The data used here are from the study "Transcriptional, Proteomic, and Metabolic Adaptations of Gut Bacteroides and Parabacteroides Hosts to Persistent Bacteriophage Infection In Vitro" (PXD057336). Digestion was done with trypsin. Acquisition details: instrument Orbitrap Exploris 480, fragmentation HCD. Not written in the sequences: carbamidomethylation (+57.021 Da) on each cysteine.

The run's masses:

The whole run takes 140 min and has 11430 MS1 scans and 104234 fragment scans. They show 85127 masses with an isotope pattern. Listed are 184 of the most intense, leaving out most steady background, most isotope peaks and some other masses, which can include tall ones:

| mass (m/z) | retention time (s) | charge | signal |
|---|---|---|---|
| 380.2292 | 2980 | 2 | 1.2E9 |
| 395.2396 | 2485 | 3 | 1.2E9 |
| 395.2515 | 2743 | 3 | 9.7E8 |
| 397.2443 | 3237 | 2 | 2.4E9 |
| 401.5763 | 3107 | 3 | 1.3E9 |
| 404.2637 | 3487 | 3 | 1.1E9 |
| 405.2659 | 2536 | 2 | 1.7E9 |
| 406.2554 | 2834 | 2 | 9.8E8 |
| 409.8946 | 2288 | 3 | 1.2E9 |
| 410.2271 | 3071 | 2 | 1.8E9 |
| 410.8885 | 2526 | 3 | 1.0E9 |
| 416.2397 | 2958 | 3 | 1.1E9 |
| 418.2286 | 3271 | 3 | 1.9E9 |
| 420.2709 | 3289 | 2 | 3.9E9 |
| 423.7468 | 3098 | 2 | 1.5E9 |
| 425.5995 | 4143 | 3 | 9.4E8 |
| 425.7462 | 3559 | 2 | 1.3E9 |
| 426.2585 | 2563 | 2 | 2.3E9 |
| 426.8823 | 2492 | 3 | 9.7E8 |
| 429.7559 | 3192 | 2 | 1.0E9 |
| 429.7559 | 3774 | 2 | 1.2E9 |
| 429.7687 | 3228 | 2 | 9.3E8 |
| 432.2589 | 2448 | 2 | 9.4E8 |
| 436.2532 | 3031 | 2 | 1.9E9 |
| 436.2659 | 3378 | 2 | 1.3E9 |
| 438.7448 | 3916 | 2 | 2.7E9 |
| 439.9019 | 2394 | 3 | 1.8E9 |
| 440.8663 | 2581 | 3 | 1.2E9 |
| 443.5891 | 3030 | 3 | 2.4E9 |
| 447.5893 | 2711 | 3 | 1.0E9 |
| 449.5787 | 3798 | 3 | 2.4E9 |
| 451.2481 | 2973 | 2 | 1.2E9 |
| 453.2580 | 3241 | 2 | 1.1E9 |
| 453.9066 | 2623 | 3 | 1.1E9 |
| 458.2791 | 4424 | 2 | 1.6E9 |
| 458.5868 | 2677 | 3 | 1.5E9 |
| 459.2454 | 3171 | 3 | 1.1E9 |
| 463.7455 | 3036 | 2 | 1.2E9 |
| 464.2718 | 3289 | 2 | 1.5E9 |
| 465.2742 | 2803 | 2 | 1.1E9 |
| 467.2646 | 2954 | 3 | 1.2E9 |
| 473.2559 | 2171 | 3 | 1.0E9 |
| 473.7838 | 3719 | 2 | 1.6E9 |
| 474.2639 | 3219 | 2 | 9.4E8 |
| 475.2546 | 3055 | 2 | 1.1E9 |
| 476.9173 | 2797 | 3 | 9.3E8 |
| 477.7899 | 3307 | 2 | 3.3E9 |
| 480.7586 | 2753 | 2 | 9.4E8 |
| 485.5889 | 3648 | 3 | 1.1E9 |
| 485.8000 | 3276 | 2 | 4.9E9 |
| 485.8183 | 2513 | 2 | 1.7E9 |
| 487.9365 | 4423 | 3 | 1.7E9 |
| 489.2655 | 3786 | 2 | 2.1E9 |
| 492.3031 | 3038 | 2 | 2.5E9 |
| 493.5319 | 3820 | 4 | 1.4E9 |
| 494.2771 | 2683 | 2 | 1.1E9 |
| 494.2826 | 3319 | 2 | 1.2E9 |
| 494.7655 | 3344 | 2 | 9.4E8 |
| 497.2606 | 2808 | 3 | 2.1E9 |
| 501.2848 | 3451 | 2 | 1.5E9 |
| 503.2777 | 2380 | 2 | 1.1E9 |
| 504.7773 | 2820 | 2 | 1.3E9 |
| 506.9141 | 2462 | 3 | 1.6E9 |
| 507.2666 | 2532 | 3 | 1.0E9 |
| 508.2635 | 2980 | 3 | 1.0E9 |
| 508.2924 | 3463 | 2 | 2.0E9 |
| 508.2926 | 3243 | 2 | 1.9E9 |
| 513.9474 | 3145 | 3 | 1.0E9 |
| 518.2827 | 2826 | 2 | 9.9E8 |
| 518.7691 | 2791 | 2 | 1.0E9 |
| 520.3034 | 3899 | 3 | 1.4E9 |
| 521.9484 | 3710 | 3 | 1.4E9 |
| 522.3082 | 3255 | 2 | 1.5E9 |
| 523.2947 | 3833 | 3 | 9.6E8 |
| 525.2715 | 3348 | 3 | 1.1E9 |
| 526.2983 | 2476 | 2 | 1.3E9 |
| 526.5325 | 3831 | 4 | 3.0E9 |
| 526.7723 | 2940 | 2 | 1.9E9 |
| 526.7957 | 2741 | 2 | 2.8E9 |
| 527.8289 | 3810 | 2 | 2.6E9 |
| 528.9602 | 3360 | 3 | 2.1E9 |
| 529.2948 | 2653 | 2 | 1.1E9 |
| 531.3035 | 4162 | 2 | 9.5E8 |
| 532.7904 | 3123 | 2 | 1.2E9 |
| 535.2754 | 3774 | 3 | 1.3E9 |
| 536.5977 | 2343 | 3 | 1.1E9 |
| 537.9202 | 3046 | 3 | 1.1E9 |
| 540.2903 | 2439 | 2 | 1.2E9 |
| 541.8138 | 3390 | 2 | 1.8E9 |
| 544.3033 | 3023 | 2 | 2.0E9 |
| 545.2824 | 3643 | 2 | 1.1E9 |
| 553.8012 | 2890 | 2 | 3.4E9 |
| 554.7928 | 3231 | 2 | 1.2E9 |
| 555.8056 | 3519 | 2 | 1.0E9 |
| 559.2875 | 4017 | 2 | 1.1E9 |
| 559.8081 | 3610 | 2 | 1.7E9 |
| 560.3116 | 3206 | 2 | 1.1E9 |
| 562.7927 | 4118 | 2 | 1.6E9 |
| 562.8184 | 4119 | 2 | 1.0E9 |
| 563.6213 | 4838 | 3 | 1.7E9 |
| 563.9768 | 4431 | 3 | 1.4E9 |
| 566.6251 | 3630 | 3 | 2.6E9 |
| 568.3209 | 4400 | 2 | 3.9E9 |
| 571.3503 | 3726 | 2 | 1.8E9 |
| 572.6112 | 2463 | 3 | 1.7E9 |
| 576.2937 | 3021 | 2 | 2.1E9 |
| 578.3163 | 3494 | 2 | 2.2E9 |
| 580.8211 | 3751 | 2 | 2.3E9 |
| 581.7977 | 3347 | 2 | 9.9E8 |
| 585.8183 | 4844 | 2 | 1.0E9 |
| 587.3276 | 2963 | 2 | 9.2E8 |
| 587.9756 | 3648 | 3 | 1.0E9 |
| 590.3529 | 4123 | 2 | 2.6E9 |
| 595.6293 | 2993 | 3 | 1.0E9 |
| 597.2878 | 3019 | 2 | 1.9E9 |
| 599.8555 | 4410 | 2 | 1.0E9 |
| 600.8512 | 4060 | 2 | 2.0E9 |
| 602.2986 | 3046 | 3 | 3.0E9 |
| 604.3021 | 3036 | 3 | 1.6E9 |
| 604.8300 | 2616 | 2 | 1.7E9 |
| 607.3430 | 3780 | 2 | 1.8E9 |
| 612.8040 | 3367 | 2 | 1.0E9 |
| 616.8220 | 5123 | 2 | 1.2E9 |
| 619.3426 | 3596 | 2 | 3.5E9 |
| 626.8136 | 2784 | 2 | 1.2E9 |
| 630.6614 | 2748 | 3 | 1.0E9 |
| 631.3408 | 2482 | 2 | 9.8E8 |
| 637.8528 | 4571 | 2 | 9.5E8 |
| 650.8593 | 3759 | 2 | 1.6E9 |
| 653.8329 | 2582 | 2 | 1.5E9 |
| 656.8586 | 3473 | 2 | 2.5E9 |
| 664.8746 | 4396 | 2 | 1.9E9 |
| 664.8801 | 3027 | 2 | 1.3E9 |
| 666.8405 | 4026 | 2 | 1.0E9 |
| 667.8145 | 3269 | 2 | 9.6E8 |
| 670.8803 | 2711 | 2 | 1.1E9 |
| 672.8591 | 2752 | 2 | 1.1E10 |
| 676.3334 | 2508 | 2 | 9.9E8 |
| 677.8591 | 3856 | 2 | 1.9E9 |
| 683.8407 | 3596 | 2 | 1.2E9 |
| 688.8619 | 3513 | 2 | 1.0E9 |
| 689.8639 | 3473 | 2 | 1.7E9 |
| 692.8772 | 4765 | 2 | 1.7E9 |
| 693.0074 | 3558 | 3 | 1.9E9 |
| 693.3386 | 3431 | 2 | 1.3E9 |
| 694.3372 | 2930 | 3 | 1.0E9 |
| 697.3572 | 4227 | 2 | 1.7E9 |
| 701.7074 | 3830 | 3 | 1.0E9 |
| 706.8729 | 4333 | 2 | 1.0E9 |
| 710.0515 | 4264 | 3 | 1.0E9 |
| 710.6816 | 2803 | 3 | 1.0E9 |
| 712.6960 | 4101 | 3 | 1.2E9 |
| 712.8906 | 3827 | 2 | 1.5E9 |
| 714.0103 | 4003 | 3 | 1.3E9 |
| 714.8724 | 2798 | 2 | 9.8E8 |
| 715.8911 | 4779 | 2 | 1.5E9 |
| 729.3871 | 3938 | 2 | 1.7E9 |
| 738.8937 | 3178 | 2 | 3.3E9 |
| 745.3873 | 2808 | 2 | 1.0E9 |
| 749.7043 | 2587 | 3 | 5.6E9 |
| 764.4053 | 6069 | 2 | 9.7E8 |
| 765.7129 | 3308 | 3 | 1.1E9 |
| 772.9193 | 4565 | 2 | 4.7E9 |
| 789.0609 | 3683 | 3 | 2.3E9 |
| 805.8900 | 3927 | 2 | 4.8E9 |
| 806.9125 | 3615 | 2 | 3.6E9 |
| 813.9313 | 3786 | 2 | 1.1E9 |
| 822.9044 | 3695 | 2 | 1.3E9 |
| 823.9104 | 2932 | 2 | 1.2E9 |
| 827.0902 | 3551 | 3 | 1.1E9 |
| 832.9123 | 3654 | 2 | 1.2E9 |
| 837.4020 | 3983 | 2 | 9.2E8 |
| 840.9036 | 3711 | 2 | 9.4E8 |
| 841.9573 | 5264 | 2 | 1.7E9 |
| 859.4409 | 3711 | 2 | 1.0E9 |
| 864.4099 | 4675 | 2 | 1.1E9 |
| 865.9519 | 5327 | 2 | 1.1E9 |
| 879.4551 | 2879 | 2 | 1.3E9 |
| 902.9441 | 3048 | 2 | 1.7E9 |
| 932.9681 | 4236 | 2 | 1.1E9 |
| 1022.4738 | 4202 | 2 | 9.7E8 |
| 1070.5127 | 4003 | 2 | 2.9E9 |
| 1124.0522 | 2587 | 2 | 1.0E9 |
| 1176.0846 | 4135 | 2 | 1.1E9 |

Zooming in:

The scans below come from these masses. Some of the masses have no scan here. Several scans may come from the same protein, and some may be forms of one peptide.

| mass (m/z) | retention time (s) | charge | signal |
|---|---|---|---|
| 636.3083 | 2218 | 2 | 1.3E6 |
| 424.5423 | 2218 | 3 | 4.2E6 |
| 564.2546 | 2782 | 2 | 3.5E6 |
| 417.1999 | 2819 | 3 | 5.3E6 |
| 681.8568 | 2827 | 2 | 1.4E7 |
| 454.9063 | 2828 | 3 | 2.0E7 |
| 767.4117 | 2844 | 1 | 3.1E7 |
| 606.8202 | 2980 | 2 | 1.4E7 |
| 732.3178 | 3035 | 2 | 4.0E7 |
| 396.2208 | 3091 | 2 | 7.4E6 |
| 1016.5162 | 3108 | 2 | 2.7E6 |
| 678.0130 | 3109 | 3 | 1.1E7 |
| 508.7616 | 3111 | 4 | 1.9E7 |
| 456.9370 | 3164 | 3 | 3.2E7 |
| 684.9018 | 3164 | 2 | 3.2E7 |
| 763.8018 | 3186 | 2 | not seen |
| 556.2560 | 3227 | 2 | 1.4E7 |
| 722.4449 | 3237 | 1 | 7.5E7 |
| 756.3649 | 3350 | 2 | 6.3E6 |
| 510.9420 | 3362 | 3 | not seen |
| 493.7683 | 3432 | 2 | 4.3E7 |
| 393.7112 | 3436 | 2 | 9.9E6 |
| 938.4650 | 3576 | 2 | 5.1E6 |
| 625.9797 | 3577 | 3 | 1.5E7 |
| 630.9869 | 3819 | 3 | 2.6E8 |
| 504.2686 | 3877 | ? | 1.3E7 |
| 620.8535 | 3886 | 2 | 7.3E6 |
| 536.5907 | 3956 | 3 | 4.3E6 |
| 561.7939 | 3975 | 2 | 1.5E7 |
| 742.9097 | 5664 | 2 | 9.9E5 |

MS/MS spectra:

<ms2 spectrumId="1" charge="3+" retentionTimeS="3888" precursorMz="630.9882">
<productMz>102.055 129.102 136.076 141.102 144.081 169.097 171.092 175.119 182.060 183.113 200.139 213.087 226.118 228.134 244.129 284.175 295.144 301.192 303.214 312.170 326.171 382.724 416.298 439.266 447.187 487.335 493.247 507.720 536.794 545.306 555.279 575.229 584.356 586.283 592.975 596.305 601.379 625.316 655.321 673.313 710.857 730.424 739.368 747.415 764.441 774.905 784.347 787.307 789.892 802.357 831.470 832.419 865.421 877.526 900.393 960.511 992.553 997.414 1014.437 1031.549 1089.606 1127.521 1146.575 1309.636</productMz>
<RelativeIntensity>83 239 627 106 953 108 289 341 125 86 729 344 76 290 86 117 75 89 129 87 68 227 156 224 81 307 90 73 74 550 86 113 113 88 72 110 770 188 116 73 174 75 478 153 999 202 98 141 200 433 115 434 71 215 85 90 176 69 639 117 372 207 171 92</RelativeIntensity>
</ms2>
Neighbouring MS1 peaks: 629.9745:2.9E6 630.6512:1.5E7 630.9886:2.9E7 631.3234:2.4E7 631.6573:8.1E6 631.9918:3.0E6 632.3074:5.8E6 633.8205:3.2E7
Possible peptides: no confident match

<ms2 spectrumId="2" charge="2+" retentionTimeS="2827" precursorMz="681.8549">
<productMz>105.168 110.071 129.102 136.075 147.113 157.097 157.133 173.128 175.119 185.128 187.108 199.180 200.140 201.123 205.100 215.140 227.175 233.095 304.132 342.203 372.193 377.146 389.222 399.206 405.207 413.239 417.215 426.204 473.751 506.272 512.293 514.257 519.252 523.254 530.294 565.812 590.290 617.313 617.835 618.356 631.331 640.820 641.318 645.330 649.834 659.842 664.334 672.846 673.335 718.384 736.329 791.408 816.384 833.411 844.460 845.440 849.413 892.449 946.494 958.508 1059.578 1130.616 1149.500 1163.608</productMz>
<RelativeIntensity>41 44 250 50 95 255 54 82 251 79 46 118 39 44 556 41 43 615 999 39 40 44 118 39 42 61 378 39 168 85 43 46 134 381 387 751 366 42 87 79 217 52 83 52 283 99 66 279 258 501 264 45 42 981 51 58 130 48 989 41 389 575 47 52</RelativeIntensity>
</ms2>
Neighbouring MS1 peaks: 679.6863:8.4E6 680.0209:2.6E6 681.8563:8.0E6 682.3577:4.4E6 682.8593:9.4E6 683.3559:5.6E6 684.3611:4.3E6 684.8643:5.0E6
Possible peptides:
1. TMALLDKANTER (99%)
From: Hydroxylamine reductase (hcp, A0A139L9K5, Bacteroides intestinalis)
Fragment matches: 175.119 is y1, 405.207 is y3, 519.252 is y4, 590.290 is y5, 718.384 is y6, 833.411 is y7, 946.494 is y8, 473.751 is y8++, 1059.578 is y9, 1130.616 is y10, 565.812 is y10++, 631.331 is y11++, 233.095 is b2, 304.132 is b3, 417.215 is b4, 530.294 is b5, 645.330 is b6, 844.460 is b8, 958.508 is b9, 816.384 is y7-NH3, 399.206 is b4-H2O, 512.293 is b5-H2O, 205.100 is a2, 389.222 is a4, 672.846 is parent-H2O++, 157.133 is int. AL-CO, 185.128 is int. AL, 199.180 is int. LL-CO, 200.140 is int. KA, 227.175 is int. LL, 342.203 is int. LLD, 413.239 is int. ALLD

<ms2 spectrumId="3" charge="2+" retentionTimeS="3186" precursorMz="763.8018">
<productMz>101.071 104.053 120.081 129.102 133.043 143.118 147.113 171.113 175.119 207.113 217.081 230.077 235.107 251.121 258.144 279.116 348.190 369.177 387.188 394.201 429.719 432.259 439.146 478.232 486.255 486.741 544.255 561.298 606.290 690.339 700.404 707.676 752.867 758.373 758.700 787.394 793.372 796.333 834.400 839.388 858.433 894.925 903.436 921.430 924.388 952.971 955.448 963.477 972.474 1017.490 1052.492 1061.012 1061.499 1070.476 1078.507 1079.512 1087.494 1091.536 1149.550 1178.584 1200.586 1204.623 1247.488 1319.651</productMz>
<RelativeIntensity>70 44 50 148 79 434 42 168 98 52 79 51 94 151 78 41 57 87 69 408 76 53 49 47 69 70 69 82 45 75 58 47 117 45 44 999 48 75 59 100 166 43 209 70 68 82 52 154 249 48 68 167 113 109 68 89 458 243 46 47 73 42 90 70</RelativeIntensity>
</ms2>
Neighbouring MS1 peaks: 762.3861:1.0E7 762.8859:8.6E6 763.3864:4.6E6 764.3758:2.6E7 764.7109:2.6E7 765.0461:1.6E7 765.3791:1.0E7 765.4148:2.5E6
Possible peptides:
1. MFCYQCQETMK as its M+1 isotope (80%)
2. something unlisted (20%)
From: Hydroxylamine reductase (hcp, A0A139L9K5, Bacteroides intestinalis), if the peptide is right
Fragment matches: 147.113 is y1, 796.333 is y6, 924.388 is y7, 1247.488 is y9, 279.116 is b2, 439.146 is b3, 129.102 is y1-H2O, 251.121 is a2, 101.071 is Imm-Q, 104.053 is Imm-M, 120.081 is Imm-F, 133.043 is Imm-C(cam)

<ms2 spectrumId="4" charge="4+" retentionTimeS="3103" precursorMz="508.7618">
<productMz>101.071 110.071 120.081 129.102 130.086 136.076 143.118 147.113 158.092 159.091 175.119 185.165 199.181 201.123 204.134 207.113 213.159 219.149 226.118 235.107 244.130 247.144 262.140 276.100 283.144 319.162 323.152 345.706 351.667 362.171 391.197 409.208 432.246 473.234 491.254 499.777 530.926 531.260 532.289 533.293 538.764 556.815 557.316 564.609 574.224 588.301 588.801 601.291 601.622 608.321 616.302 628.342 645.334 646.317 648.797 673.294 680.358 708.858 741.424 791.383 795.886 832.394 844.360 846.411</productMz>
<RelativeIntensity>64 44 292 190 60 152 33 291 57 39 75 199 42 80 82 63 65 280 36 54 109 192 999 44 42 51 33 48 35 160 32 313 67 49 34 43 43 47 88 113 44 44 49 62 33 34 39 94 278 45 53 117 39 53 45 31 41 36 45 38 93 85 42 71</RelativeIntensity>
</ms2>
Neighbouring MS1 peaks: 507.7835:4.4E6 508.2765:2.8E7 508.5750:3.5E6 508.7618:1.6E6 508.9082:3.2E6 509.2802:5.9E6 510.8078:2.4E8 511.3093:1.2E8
Possible peptides:
1. VLQTSSSHEPFEVPYRR (90%)
From: Lipoteichoic acid synthase 2 (ltaS2_2, A0A6N2TDF0, Bacteroides intestinalis)
Fragment matches: 175.119 is y1, 345.706 is y5++, 532.289 is y8++, 708.858 is y11++, 795.886 is y13++, 530.926 is y13+++, 846.411 is y14++, 564.609 is y14+++, 213.159 is b2, 158.092 is y1-NH3, 588.301 is y9-NH3++, 185.165 is a2, 101.071 is Imm-Q, 110.071 is Imm-H, 120.081 is Imm-F, 136.076 is Imm-Y, 531.260 is y13+++ M+1, 588.801 is y9-NH3++ M+1
Likely also present: YGHSEVGNFTLDGK, charge 3, m/z 508.58; its peaks: 147.113 is y1, 204.134 is y2, 319.162 is y3, 432.246 is y4, 533.293 is y5, 574.224 is b5, 673.294 is b6, 680.358 is y6, 844.360 is b8

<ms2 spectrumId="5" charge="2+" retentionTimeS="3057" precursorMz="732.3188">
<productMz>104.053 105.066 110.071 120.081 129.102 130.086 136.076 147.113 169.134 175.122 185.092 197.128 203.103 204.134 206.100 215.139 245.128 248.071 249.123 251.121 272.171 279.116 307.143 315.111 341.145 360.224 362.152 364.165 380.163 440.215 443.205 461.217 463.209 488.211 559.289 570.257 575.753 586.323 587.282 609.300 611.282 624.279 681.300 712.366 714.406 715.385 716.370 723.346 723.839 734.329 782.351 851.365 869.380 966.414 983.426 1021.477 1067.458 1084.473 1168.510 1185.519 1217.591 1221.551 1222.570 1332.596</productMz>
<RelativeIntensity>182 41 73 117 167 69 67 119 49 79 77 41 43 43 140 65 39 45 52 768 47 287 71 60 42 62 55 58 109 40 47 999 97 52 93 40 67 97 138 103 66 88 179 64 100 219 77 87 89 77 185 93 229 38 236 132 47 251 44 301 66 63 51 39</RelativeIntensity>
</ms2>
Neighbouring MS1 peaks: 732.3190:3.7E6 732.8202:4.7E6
Possible peptides:
1. MFTTNSTGYPGCK (99%)
From: Hydroxylamine reductase (hcp, A0A139L9K5, Bacteroides intestinalis)
Fragment matches: 147.113 is y1, 307.143 is y2, 364.165 is y3, 461.217 is y4, 624.279 is y5, 681.300 is y6, 782.351 is y7, 869.380 is y8, 983.426 is y9, 1084.473 is y10, 1185.519 is y11, 1332.596 is y12, 279.116 is b2, 380.163 is b3, 129.102 is y1-H2O, 130.086 is y1-NH3, 443.205 is y4-H2O, 851.365 is y8-H2O, 362.152 is b3-H2O, 251.121 is a2, 185.092 is int. TT-H2O, 203.103 is int. TT, 249.123 is int. FT, 315.111 is int. PGC, 104.053 is Imm-M, 120.081 is Imm-F, 136.076 is Imm-Y

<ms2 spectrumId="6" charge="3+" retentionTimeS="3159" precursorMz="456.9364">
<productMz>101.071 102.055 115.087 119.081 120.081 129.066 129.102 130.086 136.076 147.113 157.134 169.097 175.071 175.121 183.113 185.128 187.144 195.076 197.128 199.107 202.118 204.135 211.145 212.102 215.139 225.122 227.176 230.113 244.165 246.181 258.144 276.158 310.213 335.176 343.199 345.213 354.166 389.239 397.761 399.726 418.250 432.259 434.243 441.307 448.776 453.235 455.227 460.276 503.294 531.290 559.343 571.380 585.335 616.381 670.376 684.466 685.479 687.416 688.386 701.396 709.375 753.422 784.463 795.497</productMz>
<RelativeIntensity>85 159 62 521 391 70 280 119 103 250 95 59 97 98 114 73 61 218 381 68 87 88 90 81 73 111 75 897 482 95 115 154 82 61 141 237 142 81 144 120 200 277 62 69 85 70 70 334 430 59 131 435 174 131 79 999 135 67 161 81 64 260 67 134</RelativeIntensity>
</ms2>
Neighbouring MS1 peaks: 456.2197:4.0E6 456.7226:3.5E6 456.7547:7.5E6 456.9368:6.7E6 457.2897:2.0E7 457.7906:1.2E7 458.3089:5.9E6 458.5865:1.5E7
Possible peptides:
1. KTQNLPAIAGSLR (99%)
From: Lipoteichoic acid synthase 2 (ltaS2_2, A0A6N2TDF0, Bacteroides intestinalis)
Fragment matches: 175.121 is y1, 432.259 is y4, 503.294 is y5, 616.381 is y6, 687.416 is y7, 784.463 is y8, 585.335 is b5, 753.422 is b7, 670.376 is y7-NH3, 455.227 is b4-NH3, 460.276 is b9-H2O++, 101.071 is Imm-Q
Likely also present: TQIIITPK, charge 2, m/z 457.29; its peaks: 147.113 is y1, 230.113 is b2, 244.165 is y2, 343.199 is b3, 345.213 is y3, 571.380 is y5, 684.466 is y6

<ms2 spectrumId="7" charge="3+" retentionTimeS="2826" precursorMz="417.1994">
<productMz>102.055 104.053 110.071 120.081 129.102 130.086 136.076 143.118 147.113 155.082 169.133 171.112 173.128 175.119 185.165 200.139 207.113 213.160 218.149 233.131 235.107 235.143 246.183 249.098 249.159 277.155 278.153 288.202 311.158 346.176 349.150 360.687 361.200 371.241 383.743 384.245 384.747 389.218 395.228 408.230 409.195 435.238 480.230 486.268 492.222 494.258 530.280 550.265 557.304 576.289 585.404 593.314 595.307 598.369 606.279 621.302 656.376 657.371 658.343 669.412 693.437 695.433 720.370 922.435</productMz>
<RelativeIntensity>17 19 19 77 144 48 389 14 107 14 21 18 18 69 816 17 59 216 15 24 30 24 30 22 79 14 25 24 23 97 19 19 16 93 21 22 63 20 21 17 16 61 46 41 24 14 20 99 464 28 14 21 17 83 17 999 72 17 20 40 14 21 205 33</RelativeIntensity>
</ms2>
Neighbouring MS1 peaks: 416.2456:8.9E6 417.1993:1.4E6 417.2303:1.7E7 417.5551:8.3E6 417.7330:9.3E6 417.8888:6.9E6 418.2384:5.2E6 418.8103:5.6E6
Possible peptides:
1. GRDYYTEFAK (90%)
From: Hydroxylamine reductase (hcp, A0A139L9K5, Bacteroides intestinalis)
Fragment matches: 147.113 is y1, 218.149 is y2, 494.258 is y4, 595.307 is y5, 492.222 is b4, 129.102 is y1-H2O, 130.086 is y1-NH3, 200.139 is y2-H2O, 102.055 is Imm-E, 120.081 is Imm-F, 136.076 is Imm-Y
Likely also present: LVADM[Oxidation]IR, charge 2, m/z 417.23; its peaks: 175.119 is y1, 213.160 is b2, 288.202 is y2, 435.238 is y3, 550.265 is y4, 621.302 is y5, 720.370 is y6

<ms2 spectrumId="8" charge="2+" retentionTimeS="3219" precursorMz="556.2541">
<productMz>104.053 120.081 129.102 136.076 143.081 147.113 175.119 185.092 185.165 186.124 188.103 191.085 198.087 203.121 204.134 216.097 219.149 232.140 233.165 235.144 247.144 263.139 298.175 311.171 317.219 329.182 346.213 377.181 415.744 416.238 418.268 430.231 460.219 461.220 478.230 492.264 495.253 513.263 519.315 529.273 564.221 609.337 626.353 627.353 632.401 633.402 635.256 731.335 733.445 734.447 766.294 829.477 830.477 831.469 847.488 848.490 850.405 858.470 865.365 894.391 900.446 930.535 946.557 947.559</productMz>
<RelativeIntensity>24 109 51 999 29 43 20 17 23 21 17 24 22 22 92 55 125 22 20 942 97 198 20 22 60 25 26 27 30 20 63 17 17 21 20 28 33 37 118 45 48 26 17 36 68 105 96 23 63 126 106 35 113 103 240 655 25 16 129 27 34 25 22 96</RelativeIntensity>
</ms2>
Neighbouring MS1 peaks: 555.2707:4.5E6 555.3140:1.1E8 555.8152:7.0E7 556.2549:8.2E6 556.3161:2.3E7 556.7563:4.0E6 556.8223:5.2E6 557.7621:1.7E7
Possible peptides:
1. FVVMAGCDGR (90%)
From: Hydroxylamine reductase (hcp, A0A139L9K5, Bacteroides intestinalis)
Fragment matches: 175.119 is y1, 232.140 is y2, 564.221 is y5, 635.256 is y6, 766.294 is y7, 865.365 is y8, 247.144 is b2, 346.213 is b3, 219.149 is a2, 104.053 is Imm-M, 120.081 is Imm-F
Likely also present: YVNTITTLGK, charge 2, m/z 555.32; its peaks: 147.113 is y1, 204.134 is y2, 263.139 is b2, 317.219 is y3, 377.181 is b3, 418.268 is y4, 478.230 is b4, 519.315 is y5, 632.401 is y6, 733.445 is y7, 847.488 is y8, 946.557 is y9

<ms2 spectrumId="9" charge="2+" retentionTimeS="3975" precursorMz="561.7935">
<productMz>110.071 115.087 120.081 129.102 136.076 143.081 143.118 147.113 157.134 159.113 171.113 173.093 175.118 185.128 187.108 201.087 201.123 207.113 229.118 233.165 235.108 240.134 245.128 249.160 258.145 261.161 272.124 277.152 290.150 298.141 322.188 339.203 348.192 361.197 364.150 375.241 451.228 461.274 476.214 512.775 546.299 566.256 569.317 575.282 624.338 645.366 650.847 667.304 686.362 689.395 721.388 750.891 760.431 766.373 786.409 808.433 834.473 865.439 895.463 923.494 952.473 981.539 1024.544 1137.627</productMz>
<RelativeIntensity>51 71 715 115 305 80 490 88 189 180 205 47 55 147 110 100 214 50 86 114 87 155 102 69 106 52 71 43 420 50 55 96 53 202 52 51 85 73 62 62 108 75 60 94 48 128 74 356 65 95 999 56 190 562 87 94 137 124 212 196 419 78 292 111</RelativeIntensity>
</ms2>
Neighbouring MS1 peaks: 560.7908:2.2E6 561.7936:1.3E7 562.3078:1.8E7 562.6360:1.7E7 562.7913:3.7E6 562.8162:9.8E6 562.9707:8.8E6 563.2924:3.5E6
Possible peptides:
1. GISVVTDEFR (99%)
From: Hydroxylamine reductase (hcp, A0A139L9K5, Bacteroides intestinalis)
Fragment matches: 175.118 is y1, 322.188 is y2, 451.228 is y3, 566.256 is y4, 667.304 is y5, 766.373 is y6, 865.439 is y7, 952.473 is y8, 171.113 is b2, 258.145 is b3, 240.134 is b3-H2O, 339.203 is b4-H2O, 143.118 is a2, 120.081 is Imm-F
Likely also present: AAFLPYTNVK, charge 2, m/z 562.31; its peaks: 143.081 is b2, 147.113 is y1, 290.150 is b3, 461.274 is y4, 624.338 is y5, 721.388 is y6, 834.473 is y7, 981.539 is y8

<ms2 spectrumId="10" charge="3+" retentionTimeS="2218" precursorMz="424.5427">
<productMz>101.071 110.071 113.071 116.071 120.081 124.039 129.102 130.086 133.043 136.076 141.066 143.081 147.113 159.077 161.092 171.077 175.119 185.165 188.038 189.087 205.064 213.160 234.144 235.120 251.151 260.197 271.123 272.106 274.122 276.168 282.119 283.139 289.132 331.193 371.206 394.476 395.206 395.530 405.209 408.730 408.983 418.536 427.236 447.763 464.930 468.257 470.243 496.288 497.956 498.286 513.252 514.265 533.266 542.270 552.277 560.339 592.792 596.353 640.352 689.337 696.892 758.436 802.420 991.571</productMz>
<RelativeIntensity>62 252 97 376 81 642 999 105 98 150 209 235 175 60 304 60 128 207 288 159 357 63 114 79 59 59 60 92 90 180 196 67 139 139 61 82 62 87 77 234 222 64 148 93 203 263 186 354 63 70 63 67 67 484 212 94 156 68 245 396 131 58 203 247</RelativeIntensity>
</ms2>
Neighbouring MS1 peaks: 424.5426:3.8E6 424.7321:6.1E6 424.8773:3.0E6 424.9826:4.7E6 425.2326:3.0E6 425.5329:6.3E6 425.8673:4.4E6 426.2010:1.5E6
Possible peptides:
1. STGSHLHFETR (99%)
From: LysM peptidoglycan-binding domain-containing protein (DWX27_21475, A0A3E4I7M8, Bacteroides intestinalis)
Fragment matches: 175.119 is y1, 276.168 is y2, 405.209 is y3, 552.277 is y4, 689.337 is y5, 802.420 is y6, 470.243 is y7++, 542.270 is y9++, 592.792 is y10++, 395.530 is y10+++, 189.087 is b2, 533.266 is y9-H2O++, 171.077 is b2-H2O, 283.139 is b6-H2O++, 161.092 is a2, 418.536 is parent-H2O+++, 282.119 is int. GSH, 395.206 is int. GSHL, 110.071 is Imm-H, 120.081 is Imm-F
Likely also present: GM[Oxidation]VLCKPGQIKPHSK, charge 4, m/z 424.73; its peaks: 147.113 is y1, 205.064 is b2, 234.144 is y2, 371.206 is y3, 468.257 is y4, 596.353 is y5, 991.571 is y9

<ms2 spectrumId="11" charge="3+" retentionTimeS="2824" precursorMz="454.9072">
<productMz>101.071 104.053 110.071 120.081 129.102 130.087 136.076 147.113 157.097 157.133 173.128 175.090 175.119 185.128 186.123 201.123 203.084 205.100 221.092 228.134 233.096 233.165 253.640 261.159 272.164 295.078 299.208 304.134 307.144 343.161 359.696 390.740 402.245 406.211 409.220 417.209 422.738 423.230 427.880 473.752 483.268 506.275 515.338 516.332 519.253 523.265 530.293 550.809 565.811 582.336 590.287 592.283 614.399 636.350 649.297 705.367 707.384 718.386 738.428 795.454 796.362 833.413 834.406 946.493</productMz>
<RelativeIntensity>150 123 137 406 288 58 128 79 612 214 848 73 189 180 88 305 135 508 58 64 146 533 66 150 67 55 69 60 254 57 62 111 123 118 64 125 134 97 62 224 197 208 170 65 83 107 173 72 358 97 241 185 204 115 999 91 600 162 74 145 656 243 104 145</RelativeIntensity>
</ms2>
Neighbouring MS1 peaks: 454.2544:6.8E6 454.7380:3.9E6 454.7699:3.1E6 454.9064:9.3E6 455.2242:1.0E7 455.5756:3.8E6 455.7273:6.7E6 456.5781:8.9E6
The same neutral mass as scan 2, at another charge and at about the same time. Recurring here: scan 2's y1, y4, y5, y6, y7, y8, y8++ and y10++.
Possible peptides:
1. TMALLDKANTER (99%)
From: Hydroxylamine reductase (hcp, A0A139L9K5, Bacteroides intestinalis)
Fragment matches: 175.119 is y1, 519.253 is y4, 590.287 is y5, 718.386 is y6, 359.696 is y6++, 833.413 is y7, 946.493 is y8, 473.752 is y8++, 565.811 is y10++, 233.096 is b2, 304.134 is b3, 422.738 is b8++, 205.100 is a2, 104.053 is Imm-M
Likely also present: LGGVVPNPR, charge 2, m/z 454.77; its peaks: 228.134 is b3, 483.268 is y4, 582.336 is y5, 738.428 is y7, 795.454 is y8

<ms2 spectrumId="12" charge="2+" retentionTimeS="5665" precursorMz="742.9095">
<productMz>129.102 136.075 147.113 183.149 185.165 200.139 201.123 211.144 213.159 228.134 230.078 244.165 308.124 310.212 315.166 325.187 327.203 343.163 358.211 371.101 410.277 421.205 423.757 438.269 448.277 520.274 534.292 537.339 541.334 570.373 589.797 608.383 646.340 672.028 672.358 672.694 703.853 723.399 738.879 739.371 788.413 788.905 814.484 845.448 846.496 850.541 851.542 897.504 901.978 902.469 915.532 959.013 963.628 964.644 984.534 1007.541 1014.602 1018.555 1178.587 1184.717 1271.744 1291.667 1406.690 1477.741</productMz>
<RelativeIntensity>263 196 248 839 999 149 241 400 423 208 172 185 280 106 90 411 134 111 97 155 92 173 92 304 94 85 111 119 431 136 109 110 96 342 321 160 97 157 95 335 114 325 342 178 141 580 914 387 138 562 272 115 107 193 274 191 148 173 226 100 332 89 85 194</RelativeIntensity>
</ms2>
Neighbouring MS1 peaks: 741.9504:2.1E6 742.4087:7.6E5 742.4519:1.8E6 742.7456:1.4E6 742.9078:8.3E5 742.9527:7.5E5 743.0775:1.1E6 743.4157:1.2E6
Possible peptides:
1. DGGLQVTPFPVNIK (90%)
From: Beta-xylanase (BILFYP9_04406, A0A6N2X8R5, Bacteroides intestinalis)
Fragment matches: 147.113 is y1, 814.484 is y7, 915.532 is y8, 1014.602 is y9, 230.078 is b3, 343.163 is b4, 129.102 is y1-H2O, 315.166 is a4

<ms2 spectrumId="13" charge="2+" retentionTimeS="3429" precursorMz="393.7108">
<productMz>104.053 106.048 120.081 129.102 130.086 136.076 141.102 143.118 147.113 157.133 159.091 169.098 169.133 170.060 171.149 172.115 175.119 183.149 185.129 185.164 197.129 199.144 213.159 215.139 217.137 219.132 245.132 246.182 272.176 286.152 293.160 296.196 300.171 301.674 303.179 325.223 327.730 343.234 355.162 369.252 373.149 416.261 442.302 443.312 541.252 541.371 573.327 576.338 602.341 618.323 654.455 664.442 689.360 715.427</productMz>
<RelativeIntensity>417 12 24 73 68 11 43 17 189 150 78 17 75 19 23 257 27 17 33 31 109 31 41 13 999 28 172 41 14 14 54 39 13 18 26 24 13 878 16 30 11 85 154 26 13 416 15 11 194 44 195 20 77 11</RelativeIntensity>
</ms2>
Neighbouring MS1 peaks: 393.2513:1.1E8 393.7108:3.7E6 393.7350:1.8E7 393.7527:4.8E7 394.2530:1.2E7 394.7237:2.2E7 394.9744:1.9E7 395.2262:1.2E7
Possible peptides:
1. PAGEWVK (70%)
2. something unlisted (30%)
From: Hydroxylamine reductase (hcp, A0A139L9K5, Bacteroides intestinalis), if the peptide is right
Fragment matches: 147.113 is y1, 246.182 is y2, 618.323 is y5, 689.360 is y6, 169.098 is b2, 355.162 is b4, 129.102 is y1-H2O, 130.086 is y1-NH3, 141.102 is a2, 159.091 is Imm-W

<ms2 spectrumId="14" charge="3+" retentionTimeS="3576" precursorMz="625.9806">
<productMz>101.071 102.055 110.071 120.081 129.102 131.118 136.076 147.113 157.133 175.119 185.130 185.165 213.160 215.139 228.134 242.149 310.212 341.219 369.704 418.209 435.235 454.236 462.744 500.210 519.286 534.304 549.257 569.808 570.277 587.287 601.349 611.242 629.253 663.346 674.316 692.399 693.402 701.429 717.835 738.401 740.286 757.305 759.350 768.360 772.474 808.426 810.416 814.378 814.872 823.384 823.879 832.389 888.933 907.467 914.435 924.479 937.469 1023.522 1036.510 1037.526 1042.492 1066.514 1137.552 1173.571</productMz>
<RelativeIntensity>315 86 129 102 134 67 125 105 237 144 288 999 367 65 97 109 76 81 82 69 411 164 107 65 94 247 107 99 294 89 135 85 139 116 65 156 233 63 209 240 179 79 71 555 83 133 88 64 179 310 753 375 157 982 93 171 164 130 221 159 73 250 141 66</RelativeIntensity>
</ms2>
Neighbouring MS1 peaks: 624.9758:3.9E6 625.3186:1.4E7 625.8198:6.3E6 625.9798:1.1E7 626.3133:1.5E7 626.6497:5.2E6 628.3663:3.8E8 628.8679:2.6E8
Compared with scan 4, this peptide measures about 156.10 Da lighter. Shared peaks include that scan's b2 and y1. Shifted by that mass, divided by the ion's charge: scan 4's y8++ to 454.236 (y7++ here), y13++ to 717.835 (y12++ here), y14++ to 768.360 (y13++ here).
Possible peptides:
1. VLQTSSSHEPFEVPYR (99%)
From: Lipoteichoic acid synthase 2 (ltaS2_2, A0A6N2TDF0, Bacteroides intestinalis)
Fragment matches: 175.119 is y1, 435.235 is y3, 534.304 is y4, 663.346 is y5, 810.416 is y6, 907.467 is y7, 454.236 is y7++, 1036.510 is y8, 1173.571 is y9, 587.287 is y9++, 674.316 is y11++, 717.835 is y12++, 768.360 is y13++, 832.389 is y14++, 888.933 is y15++, 213.160 is b2, 341.219 is b3, 1066.514 is b10, 418.209 is y3-NH3, 759.350 is y13-H2O++, 823.879 is y14-NH3++, 185.165 is a2, 242.149 is int. LQ, 101.071 is Imm-Q, 102.055 is Imm-E, 110.071 is Imm-H, 120.081 is Imm-F, 136.076 is Imm-Y

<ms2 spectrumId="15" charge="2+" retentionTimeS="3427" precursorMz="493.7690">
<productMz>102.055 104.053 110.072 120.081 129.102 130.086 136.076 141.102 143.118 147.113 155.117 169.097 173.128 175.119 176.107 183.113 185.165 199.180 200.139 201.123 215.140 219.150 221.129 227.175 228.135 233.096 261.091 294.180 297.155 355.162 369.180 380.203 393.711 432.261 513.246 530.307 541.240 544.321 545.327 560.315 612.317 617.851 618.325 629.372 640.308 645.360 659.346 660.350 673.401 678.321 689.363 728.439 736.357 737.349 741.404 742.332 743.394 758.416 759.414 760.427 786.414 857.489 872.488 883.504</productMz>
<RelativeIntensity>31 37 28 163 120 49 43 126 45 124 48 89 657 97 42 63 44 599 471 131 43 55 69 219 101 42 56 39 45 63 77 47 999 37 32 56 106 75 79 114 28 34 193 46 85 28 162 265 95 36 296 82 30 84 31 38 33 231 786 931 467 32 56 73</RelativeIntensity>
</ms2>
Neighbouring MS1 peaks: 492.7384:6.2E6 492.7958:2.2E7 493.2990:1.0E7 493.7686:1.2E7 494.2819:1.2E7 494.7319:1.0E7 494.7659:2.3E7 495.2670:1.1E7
Possible peptides:
1. SLPAGEWVK (99%)
From: Hydroxylamine reductase (hcp, A0A139L9K5, Bacteroides intestinalis)
Fragment matches: 147.113 is y1, 432.261 is y3, 618.325 is y5, 689.363 is y6, 786.414 is y7, 393.711 is y7++, 201.123 is b2, 129.102 is y1-H2O, 130.086 is y1-NH3, 183.113 is b2-H2O, 173.128 is a2, 355.162 is int. PAGE, 541.240 is int. PAGEW, 640.308 is int. PAGEWV, 102.055 is Imm-E
Likely also present: MEVVNALGR, charge 2, m/z 494.77; its peaks: 175.119 is y1, 261.091 is b2, 530.307 is y5, 629.372 is y6, 728.439 is y7, 857.489 is y8

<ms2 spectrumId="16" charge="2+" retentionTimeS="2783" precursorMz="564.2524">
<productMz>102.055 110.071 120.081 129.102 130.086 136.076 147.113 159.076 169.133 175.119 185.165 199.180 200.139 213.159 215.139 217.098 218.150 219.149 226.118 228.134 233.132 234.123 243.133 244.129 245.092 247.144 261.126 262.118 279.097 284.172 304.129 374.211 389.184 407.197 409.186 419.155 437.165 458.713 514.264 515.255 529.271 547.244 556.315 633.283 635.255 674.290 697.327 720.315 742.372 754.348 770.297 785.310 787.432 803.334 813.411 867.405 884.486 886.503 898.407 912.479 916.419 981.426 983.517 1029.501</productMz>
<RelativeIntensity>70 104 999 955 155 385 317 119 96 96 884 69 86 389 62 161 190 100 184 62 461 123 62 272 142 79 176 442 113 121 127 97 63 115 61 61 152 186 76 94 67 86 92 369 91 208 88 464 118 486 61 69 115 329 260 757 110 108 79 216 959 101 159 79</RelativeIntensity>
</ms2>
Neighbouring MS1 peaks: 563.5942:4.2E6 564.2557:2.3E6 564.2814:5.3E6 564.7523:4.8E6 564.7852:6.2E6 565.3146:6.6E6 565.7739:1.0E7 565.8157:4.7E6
Compared with scan 8, the neutral mass is about 16.00 Da heavier. Recurring here: scan 8's b2, y1 and y6.
Possible peptides:
1. FVVM[Oxidation]AGCDGR (60%)
2. something unlisted (40%)
From: Hydroxylamine reductase (hcp, A0A139L9K5, Bacteroides intestinalis), if the peptide is right
Fragment matches: 175.119 is y1, 635.255 is y6, 247.144 is b2, 219.149 is a2, 120.081 is Imm-F
Likely also present: FNFSGGDQEK, charge 2, m/z 564.75; its peaks: 147.113 is y1, 262.118 is b2, 409.186 is b3, 633.283 is y6, 720.315 is y7, 981.426 is y9

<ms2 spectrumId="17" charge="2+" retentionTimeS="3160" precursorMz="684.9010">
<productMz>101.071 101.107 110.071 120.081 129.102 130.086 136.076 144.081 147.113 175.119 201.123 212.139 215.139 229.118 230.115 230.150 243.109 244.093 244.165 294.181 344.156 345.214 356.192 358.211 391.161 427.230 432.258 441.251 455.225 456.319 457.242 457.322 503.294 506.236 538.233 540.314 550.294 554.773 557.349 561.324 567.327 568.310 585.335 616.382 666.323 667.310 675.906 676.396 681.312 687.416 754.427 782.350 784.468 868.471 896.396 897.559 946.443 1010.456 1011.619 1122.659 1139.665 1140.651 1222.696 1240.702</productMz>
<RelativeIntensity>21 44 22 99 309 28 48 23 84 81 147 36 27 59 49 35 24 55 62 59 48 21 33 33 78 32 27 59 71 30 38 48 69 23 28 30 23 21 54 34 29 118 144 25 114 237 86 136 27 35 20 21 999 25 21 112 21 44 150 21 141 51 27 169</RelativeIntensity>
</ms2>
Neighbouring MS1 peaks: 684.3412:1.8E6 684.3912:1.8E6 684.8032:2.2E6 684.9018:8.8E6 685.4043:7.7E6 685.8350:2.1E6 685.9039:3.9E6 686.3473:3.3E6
Same neutral mass as scan 6, in a different charge state and at about the same time. The peaks in common include that scan's b5, y1, y4, y5, y6, y7 and y8.
Possible peptides:
1. KTQNLPAIAGSLR (99%)
From: Lipoteichoic acid synthase 2 (ltaS2_2, A0A6N2TDF0, Bacteroides intestinalis)
Fragment matches: 175.119 is y1, 432.258 is y4, 503.294 is y5, 616.382 is y6, 687.416 is y7, 784.468 is y8, 897.559 is y9, 1139.665 is y11, 1240.702 is y12, 230.150 is b2, 358.211 is b3, 585.335 is b5, 561.324 is y11-H2O++, 1222.696 is y12-H2O, 212.139 is b2-H2O, 455.225 is b4-NH3, 567.327 is b5-H2O, 568.310 is b5-NH3, 101.107 is a1, 676.396 is parent-NH3++, 201.123 is int. SL, 230.115 is int. TQ, 243.109 is int. QN, 344.156 is int. TQN, 356.192 is int. QNL, 457.242 is int. TQNL, 101.071 is Imm-Q

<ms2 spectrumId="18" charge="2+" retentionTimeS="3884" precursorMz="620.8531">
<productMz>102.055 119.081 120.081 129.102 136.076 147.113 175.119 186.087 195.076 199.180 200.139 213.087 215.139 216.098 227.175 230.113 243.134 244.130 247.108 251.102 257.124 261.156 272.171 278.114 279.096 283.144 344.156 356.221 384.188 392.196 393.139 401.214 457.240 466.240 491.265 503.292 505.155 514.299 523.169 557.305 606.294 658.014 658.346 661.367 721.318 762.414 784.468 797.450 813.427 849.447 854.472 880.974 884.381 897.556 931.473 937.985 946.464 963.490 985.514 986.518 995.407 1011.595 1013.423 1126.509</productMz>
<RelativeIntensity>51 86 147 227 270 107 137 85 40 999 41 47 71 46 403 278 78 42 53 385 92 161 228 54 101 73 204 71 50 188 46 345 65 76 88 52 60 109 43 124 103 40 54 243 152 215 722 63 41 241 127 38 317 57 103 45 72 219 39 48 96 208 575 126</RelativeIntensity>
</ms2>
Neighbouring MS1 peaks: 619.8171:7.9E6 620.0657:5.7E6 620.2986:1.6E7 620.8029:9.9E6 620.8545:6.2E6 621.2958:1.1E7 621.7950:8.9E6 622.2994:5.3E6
Compared with scan 6, the neutral mass is about 128.10 Da lighter. Recurring here: scan 6's y1, y5 and y8. Shifted by that mass: scan 6's b5 to 457.240 (b4 here).
Possible peptides:
1. TQNLPAIAGSLR (90%)
From: Lipoteichoic acid synthase 2 (ltaS2_2, A0A6N2TDF0, Bacteroides intestinalis)
Fragment matches: 175.119 is y1, 503.292 is y5, 784.468 is y8, 897.556 is y9, 1011.595 is y10, 230.113 is b2, 344.156 is b3, 457.240 is b4, 213.087 is b2-NH3, 849.447 is b9-NH3, 216.098 is int. AGS
Likely also present: LLEYDDVMNK, charge 2, m/z 620.30; its peaks: 147.113 is y1, 227.175 is b2, 261.156 is y2, 356.221 is b3, 392.196 is y3, 491.265 is y4, 606.294 is y5, 721.318 is y6, 884.381 is y7, 1013.423 is y8, 1126.509 is y9

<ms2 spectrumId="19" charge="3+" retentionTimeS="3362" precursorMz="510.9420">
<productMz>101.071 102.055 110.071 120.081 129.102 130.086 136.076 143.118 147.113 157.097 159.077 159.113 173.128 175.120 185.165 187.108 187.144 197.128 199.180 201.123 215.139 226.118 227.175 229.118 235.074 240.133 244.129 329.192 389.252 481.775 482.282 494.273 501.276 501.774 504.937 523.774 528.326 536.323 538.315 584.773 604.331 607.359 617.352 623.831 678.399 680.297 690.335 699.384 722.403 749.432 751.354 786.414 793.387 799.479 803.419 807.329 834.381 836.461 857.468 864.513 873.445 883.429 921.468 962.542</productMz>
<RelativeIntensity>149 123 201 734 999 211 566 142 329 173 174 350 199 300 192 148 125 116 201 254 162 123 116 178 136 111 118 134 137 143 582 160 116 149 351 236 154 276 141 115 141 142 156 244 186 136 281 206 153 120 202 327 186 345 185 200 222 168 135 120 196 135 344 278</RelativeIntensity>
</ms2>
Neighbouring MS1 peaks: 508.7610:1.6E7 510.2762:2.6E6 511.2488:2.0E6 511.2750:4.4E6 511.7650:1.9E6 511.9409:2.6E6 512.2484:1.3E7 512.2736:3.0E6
Possible peptides:
1. QGVSIDKLCQLNR (90%)
From: LysM peptidoglycan-binding domain-containing protein (DWX27_21475, A0A3E4I7M8, Bacteroides intestinalis)
Fragment matches: 175.120 is y1, 690.335 is y5, 803.419 is y6, 523.774 is y8++, 623.831 is y10++, 101.071 is a1, 504.937 is parent-H2O+++
Likely also present: DASAALYGVR, charge 2, m/z 511.77; its peaks: 494.273 is y4, 607.359 is y5, 749.432 is y7, 836.461 is y8

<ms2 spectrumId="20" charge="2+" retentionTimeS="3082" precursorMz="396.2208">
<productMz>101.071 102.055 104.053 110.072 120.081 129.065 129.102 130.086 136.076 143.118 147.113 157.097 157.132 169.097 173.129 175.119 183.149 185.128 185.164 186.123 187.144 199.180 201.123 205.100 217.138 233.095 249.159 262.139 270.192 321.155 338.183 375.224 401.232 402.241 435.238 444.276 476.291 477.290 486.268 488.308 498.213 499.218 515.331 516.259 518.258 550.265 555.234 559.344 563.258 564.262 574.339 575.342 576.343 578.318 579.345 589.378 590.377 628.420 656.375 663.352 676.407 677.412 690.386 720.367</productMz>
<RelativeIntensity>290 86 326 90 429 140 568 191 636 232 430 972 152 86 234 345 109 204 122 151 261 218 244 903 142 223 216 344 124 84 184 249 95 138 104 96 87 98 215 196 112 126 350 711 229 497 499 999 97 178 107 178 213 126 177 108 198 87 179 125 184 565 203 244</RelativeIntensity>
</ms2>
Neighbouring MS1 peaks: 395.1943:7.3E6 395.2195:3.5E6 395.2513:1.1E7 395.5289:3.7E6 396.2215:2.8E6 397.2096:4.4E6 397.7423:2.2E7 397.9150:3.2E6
Compared with scan 2, this peptide measures about 571.27 Da lighter. The peaks in common include scan 2's b2. Moved by the same mass: that scan's y6 to 147.113 (y1 here), y7 to 262.139 (y2 here), y8 to 375.224 (y3 here), y9 to 488.308 (y4 here), y10 to 559.344 (y5 here).
Possible peptides:
1. TMALLDK (99%)
From: Hydroxylamine reductase (hcp, A0A139L9K5, Bacteroides intestinalis)
Fragment matches: 147.113 is y1, 262.139 is y2, 375.224 is y3, 488.308 is y4, 559.344 is y5, 690.386 is y6, 233.095 is b2, 129.102 is y1-H2O, 130.086 is y1-NH3, 205.100 is a2, 104.053 is Imm-M
Likely also present: RLMDIGCYR, charge 3, m/z 395.20; its peaks: 175.119 is y1, 270.192 is b2, 338.183 is y2, 401.232 is b3, 498.213 is y3, 516.259 is b4, 555.234 is y4

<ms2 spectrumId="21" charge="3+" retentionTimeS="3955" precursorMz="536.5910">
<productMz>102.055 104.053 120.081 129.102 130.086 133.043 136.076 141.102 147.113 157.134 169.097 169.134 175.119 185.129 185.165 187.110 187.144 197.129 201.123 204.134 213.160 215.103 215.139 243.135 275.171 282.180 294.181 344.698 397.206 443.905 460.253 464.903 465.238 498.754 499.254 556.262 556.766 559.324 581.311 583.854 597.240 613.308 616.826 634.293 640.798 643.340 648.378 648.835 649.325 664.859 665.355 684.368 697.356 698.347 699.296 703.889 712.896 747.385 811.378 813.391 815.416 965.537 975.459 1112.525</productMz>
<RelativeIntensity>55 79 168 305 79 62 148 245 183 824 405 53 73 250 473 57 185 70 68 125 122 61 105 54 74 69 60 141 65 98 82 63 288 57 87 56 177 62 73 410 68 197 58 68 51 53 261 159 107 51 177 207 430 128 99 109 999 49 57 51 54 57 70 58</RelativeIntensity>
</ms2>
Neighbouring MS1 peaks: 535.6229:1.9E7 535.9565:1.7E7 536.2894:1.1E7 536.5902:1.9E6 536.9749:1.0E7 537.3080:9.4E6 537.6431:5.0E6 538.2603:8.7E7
Possible peptides:
1. VDLTGFCMPTTHTK (90%)
From: LysM peptidoglycan-binding domain-containing protein (DWX27_21475, A0A3E4I7M8, Bacteroides intestinalis)
Fragment matches: 147.113 is y1, 684.368 is y6, 815.416 is y7, 640.798 is y11++, 215.103 is b2, 129.102 is y1-H2O, 130.086 is y1-NH3, 187.110 is a2, 104.053 is Imm-M, 120.081 is Imm-F, 133.043 is Imm-C(cam)

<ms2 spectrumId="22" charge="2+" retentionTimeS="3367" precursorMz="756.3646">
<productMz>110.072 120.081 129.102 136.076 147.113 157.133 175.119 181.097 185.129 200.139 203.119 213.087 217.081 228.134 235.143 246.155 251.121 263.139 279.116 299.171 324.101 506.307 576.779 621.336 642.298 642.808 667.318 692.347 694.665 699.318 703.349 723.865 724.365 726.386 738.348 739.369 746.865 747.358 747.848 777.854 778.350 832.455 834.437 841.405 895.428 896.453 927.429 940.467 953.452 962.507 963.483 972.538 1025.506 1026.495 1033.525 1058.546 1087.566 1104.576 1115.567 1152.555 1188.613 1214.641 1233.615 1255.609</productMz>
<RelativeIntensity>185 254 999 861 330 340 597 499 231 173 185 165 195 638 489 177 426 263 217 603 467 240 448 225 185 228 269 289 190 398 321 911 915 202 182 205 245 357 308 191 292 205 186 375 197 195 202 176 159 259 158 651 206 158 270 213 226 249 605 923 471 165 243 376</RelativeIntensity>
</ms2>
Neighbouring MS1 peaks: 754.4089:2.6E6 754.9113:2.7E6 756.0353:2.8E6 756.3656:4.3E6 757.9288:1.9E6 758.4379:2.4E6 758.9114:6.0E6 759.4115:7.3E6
Possible peptides:
1. FMEAAQADELMKK (95%)
2. INEEEM[Oxidation]KDAFLR as its M+1 isotope (5%)
From: Lipoteichoic acid synthase 2 (ltaS2_2, A0A6N2TDF0, Bacteroides intestinalis)
Fragment matches for the leading candidate: 147.113 is y1, 834.437 is y7, 1033.525 is y9, 1104.576 is y10, 1233.615 is y11, 279.116 is b2, 129.102 is y1-H2O, 251.121 is a2, 747.358 is parent-H2O++, 747.848 is parent-NH3++, 120.081 is Imm-F

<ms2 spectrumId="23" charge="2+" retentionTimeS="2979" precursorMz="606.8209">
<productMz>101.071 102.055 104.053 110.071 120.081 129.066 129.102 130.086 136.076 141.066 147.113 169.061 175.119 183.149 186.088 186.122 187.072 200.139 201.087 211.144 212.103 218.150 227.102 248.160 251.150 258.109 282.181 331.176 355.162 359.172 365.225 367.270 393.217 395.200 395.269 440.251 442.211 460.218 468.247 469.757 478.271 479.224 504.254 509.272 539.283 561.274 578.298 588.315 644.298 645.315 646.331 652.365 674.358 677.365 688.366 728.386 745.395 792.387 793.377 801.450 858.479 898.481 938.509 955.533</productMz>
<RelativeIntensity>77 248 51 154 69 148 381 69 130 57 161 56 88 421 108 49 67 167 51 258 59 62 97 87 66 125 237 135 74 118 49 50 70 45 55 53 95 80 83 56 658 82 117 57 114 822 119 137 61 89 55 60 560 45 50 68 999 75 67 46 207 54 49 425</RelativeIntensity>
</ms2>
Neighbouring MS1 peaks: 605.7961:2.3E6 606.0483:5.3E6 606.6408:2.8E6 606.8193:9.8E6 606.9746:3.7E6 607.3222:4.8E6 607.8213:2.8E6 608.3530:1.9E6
Possible peptides:
1. AGEPIALGGNTGR (99%)
From: LysM peptidoglycan-binding domain-containing protein (DWX27_21475, A0A3E4I7M8, Bacteroides intestinalis)
Fragment matches: 175.119 is y1, 504.254 is y5, 561.274 is y6, 674.358 is y7, 745.395 is y8, 858.479 is y9, 955.533 is y10, 478.271 is y10++, 129.066 is b2, 258.109 is b3, 355.162 is b4, 468.247 is b5, 539.283 is b6, 652.365 is b7, 938.509 is y10-NH3, 469.757 is y10-NH3++, 101.071 is a2, 440.251 is a5, 169.061 is int. GE-H2O, 183.149 is int. PI-CO, 187.072 is int. GE, 211.144 is int. PI, 227.102 is int. EP, 282.181 is int. PIA, 102.055 is Imm-E

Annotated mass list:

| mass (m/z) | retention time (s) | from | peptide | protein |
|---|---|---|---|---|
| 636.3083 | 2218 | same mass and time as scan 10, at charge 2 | STGSHLHFETR | LysM peptidoglycan-binding domain-containing protein (A0A3E4I7M8) |
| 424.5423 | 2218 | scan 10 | STGSHLHFETR | LysM peptidoglycan-binding domain-containing protein (A0A3E4I7M8) |
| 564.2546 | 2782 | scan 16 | FVVM[Oxidation]AGCDGR (uncertain) | hcp, if the peptide is right |
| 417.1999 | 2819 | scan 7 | GRDYYTEFAK | hcp |
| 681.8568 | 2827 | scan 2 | TMALLDKANTER | hcp |
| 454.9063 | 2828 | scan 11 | TMALLDKANTER | hcp |
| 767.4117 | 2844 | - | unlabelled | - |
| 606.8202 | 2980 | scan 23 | AGEPIALGGNTGR | LysM peptidoglycan-binding domain-containing protein (A0A3E4I7M8) |
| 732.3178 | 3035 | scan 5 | MFTTNSTGYPGCK | hcp |
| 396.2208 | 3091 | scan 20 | TMALLDK | hcp |
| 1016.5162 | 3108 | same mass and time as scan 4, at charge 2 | VLQTSSSHEPFEVPYRR | Lipoteichoic acid synthase 2 (A0A6N2TDF0) |
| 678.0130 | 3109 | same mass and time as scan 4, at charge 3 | VLQTSSSHEPFEVPYRR | Lipoteichoic acid synthase 2 (A0A6N2TDF0) |
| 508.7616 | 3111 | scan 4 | VLQTSSSHEPFEVPYRR | Lipoteichoic acid synthase 2 (A0A6N2TDF0) |
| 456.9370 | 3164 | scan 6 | KTQNLPAIAGSLR | Lipoteichoic acid synthase 2 (A0A6N2TDF0) |
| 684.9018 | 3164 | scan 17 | KTQNLPAIAGSLR | Lipoteichoic acid synthase 2 (A0A6N2TDF0) |
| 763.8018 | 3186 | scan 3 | MFCYQCQETMK as its M+1 isotope (uncertain) | hcp, if the peptide is right |
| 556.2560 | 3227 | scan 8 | FVVMAGCDGR | hcp |
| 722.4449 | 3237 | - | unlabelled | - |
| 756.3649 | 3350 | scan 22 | FMEAAQADELMKK | Lipoteichoic acid synthase 2 (A0A6N2TDF0) |
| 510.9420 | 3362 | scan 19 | QGVSIDKLCQLNR | LysM peptidoglycan-binding domain-containing protein (A0A3E4I7M8) |
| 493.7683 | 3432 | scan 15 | SLPAGEWVK | hcp |
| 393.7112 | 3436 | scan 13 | PAGEWVK (uncertain) | hcp, if the peptide is right |
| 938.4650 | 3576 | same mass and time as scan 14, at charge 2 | VLQTSSSHEPFEVPYR | Lipoteichoic acid synthase 2 (A0A6N2TDF0) |
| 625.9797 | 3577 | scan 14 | VLQTSSSHEPFEVPYR | Lipoteichoic acid synthase 2 (A0A6N2TDF0) |
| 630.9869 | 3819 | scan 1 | unlabelled | - |
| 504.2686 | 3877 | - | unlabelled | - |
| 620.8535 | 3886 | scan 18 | TQNLPAIAGSLR | Lipoteichoic acid synthase 2 (A0A6N2TDF0) |
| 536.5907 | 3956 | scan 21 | VDLTGFCMPTTHTK | LysM peptidoglycan-binding domain-containing protein (A0A3E4I7M8) |
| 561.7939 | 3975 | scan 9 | GISVVTDEFR | hcp |
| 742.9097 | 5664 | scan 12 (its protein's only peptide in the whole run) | DGGLQVTPFPVNIK | Beta-xylanase (A0A6N2X8R5) (rests on one peptide) |

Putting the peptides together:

- Scans 2, 5, 7, 8, 9, 11, 15 and 20: 7 peptides of Hydroxylamine reductase (hcp, A0A139L9K5, Bacteroides intestinalis). These scans cover residues 45-54, 189-197, 209-220, 326-338, 399-408 and 411-420 of its 551 residues. Scans 3, 13 and 16 may belong here too.
- Scans 4, 6, 14, 17, 18 and 22: 5 peptides of Lipoteichoic acid synthase 2 (ltaS2_2, A0A6N2TDF0, Bacteroides intestinalis). These scans cover residues 238-250, 350-362 and 442-458 of its 625 residues.
- Scans 10, 19, 21 and 23: 4 peptides of LysM peptidoglycan-binding domain-containing protein (DWX27_21475, A0A3E4I7M8, Bacteroides intestinalis). These scans cover residues 84-97, 176-199 and 261-273 of its 289 residues.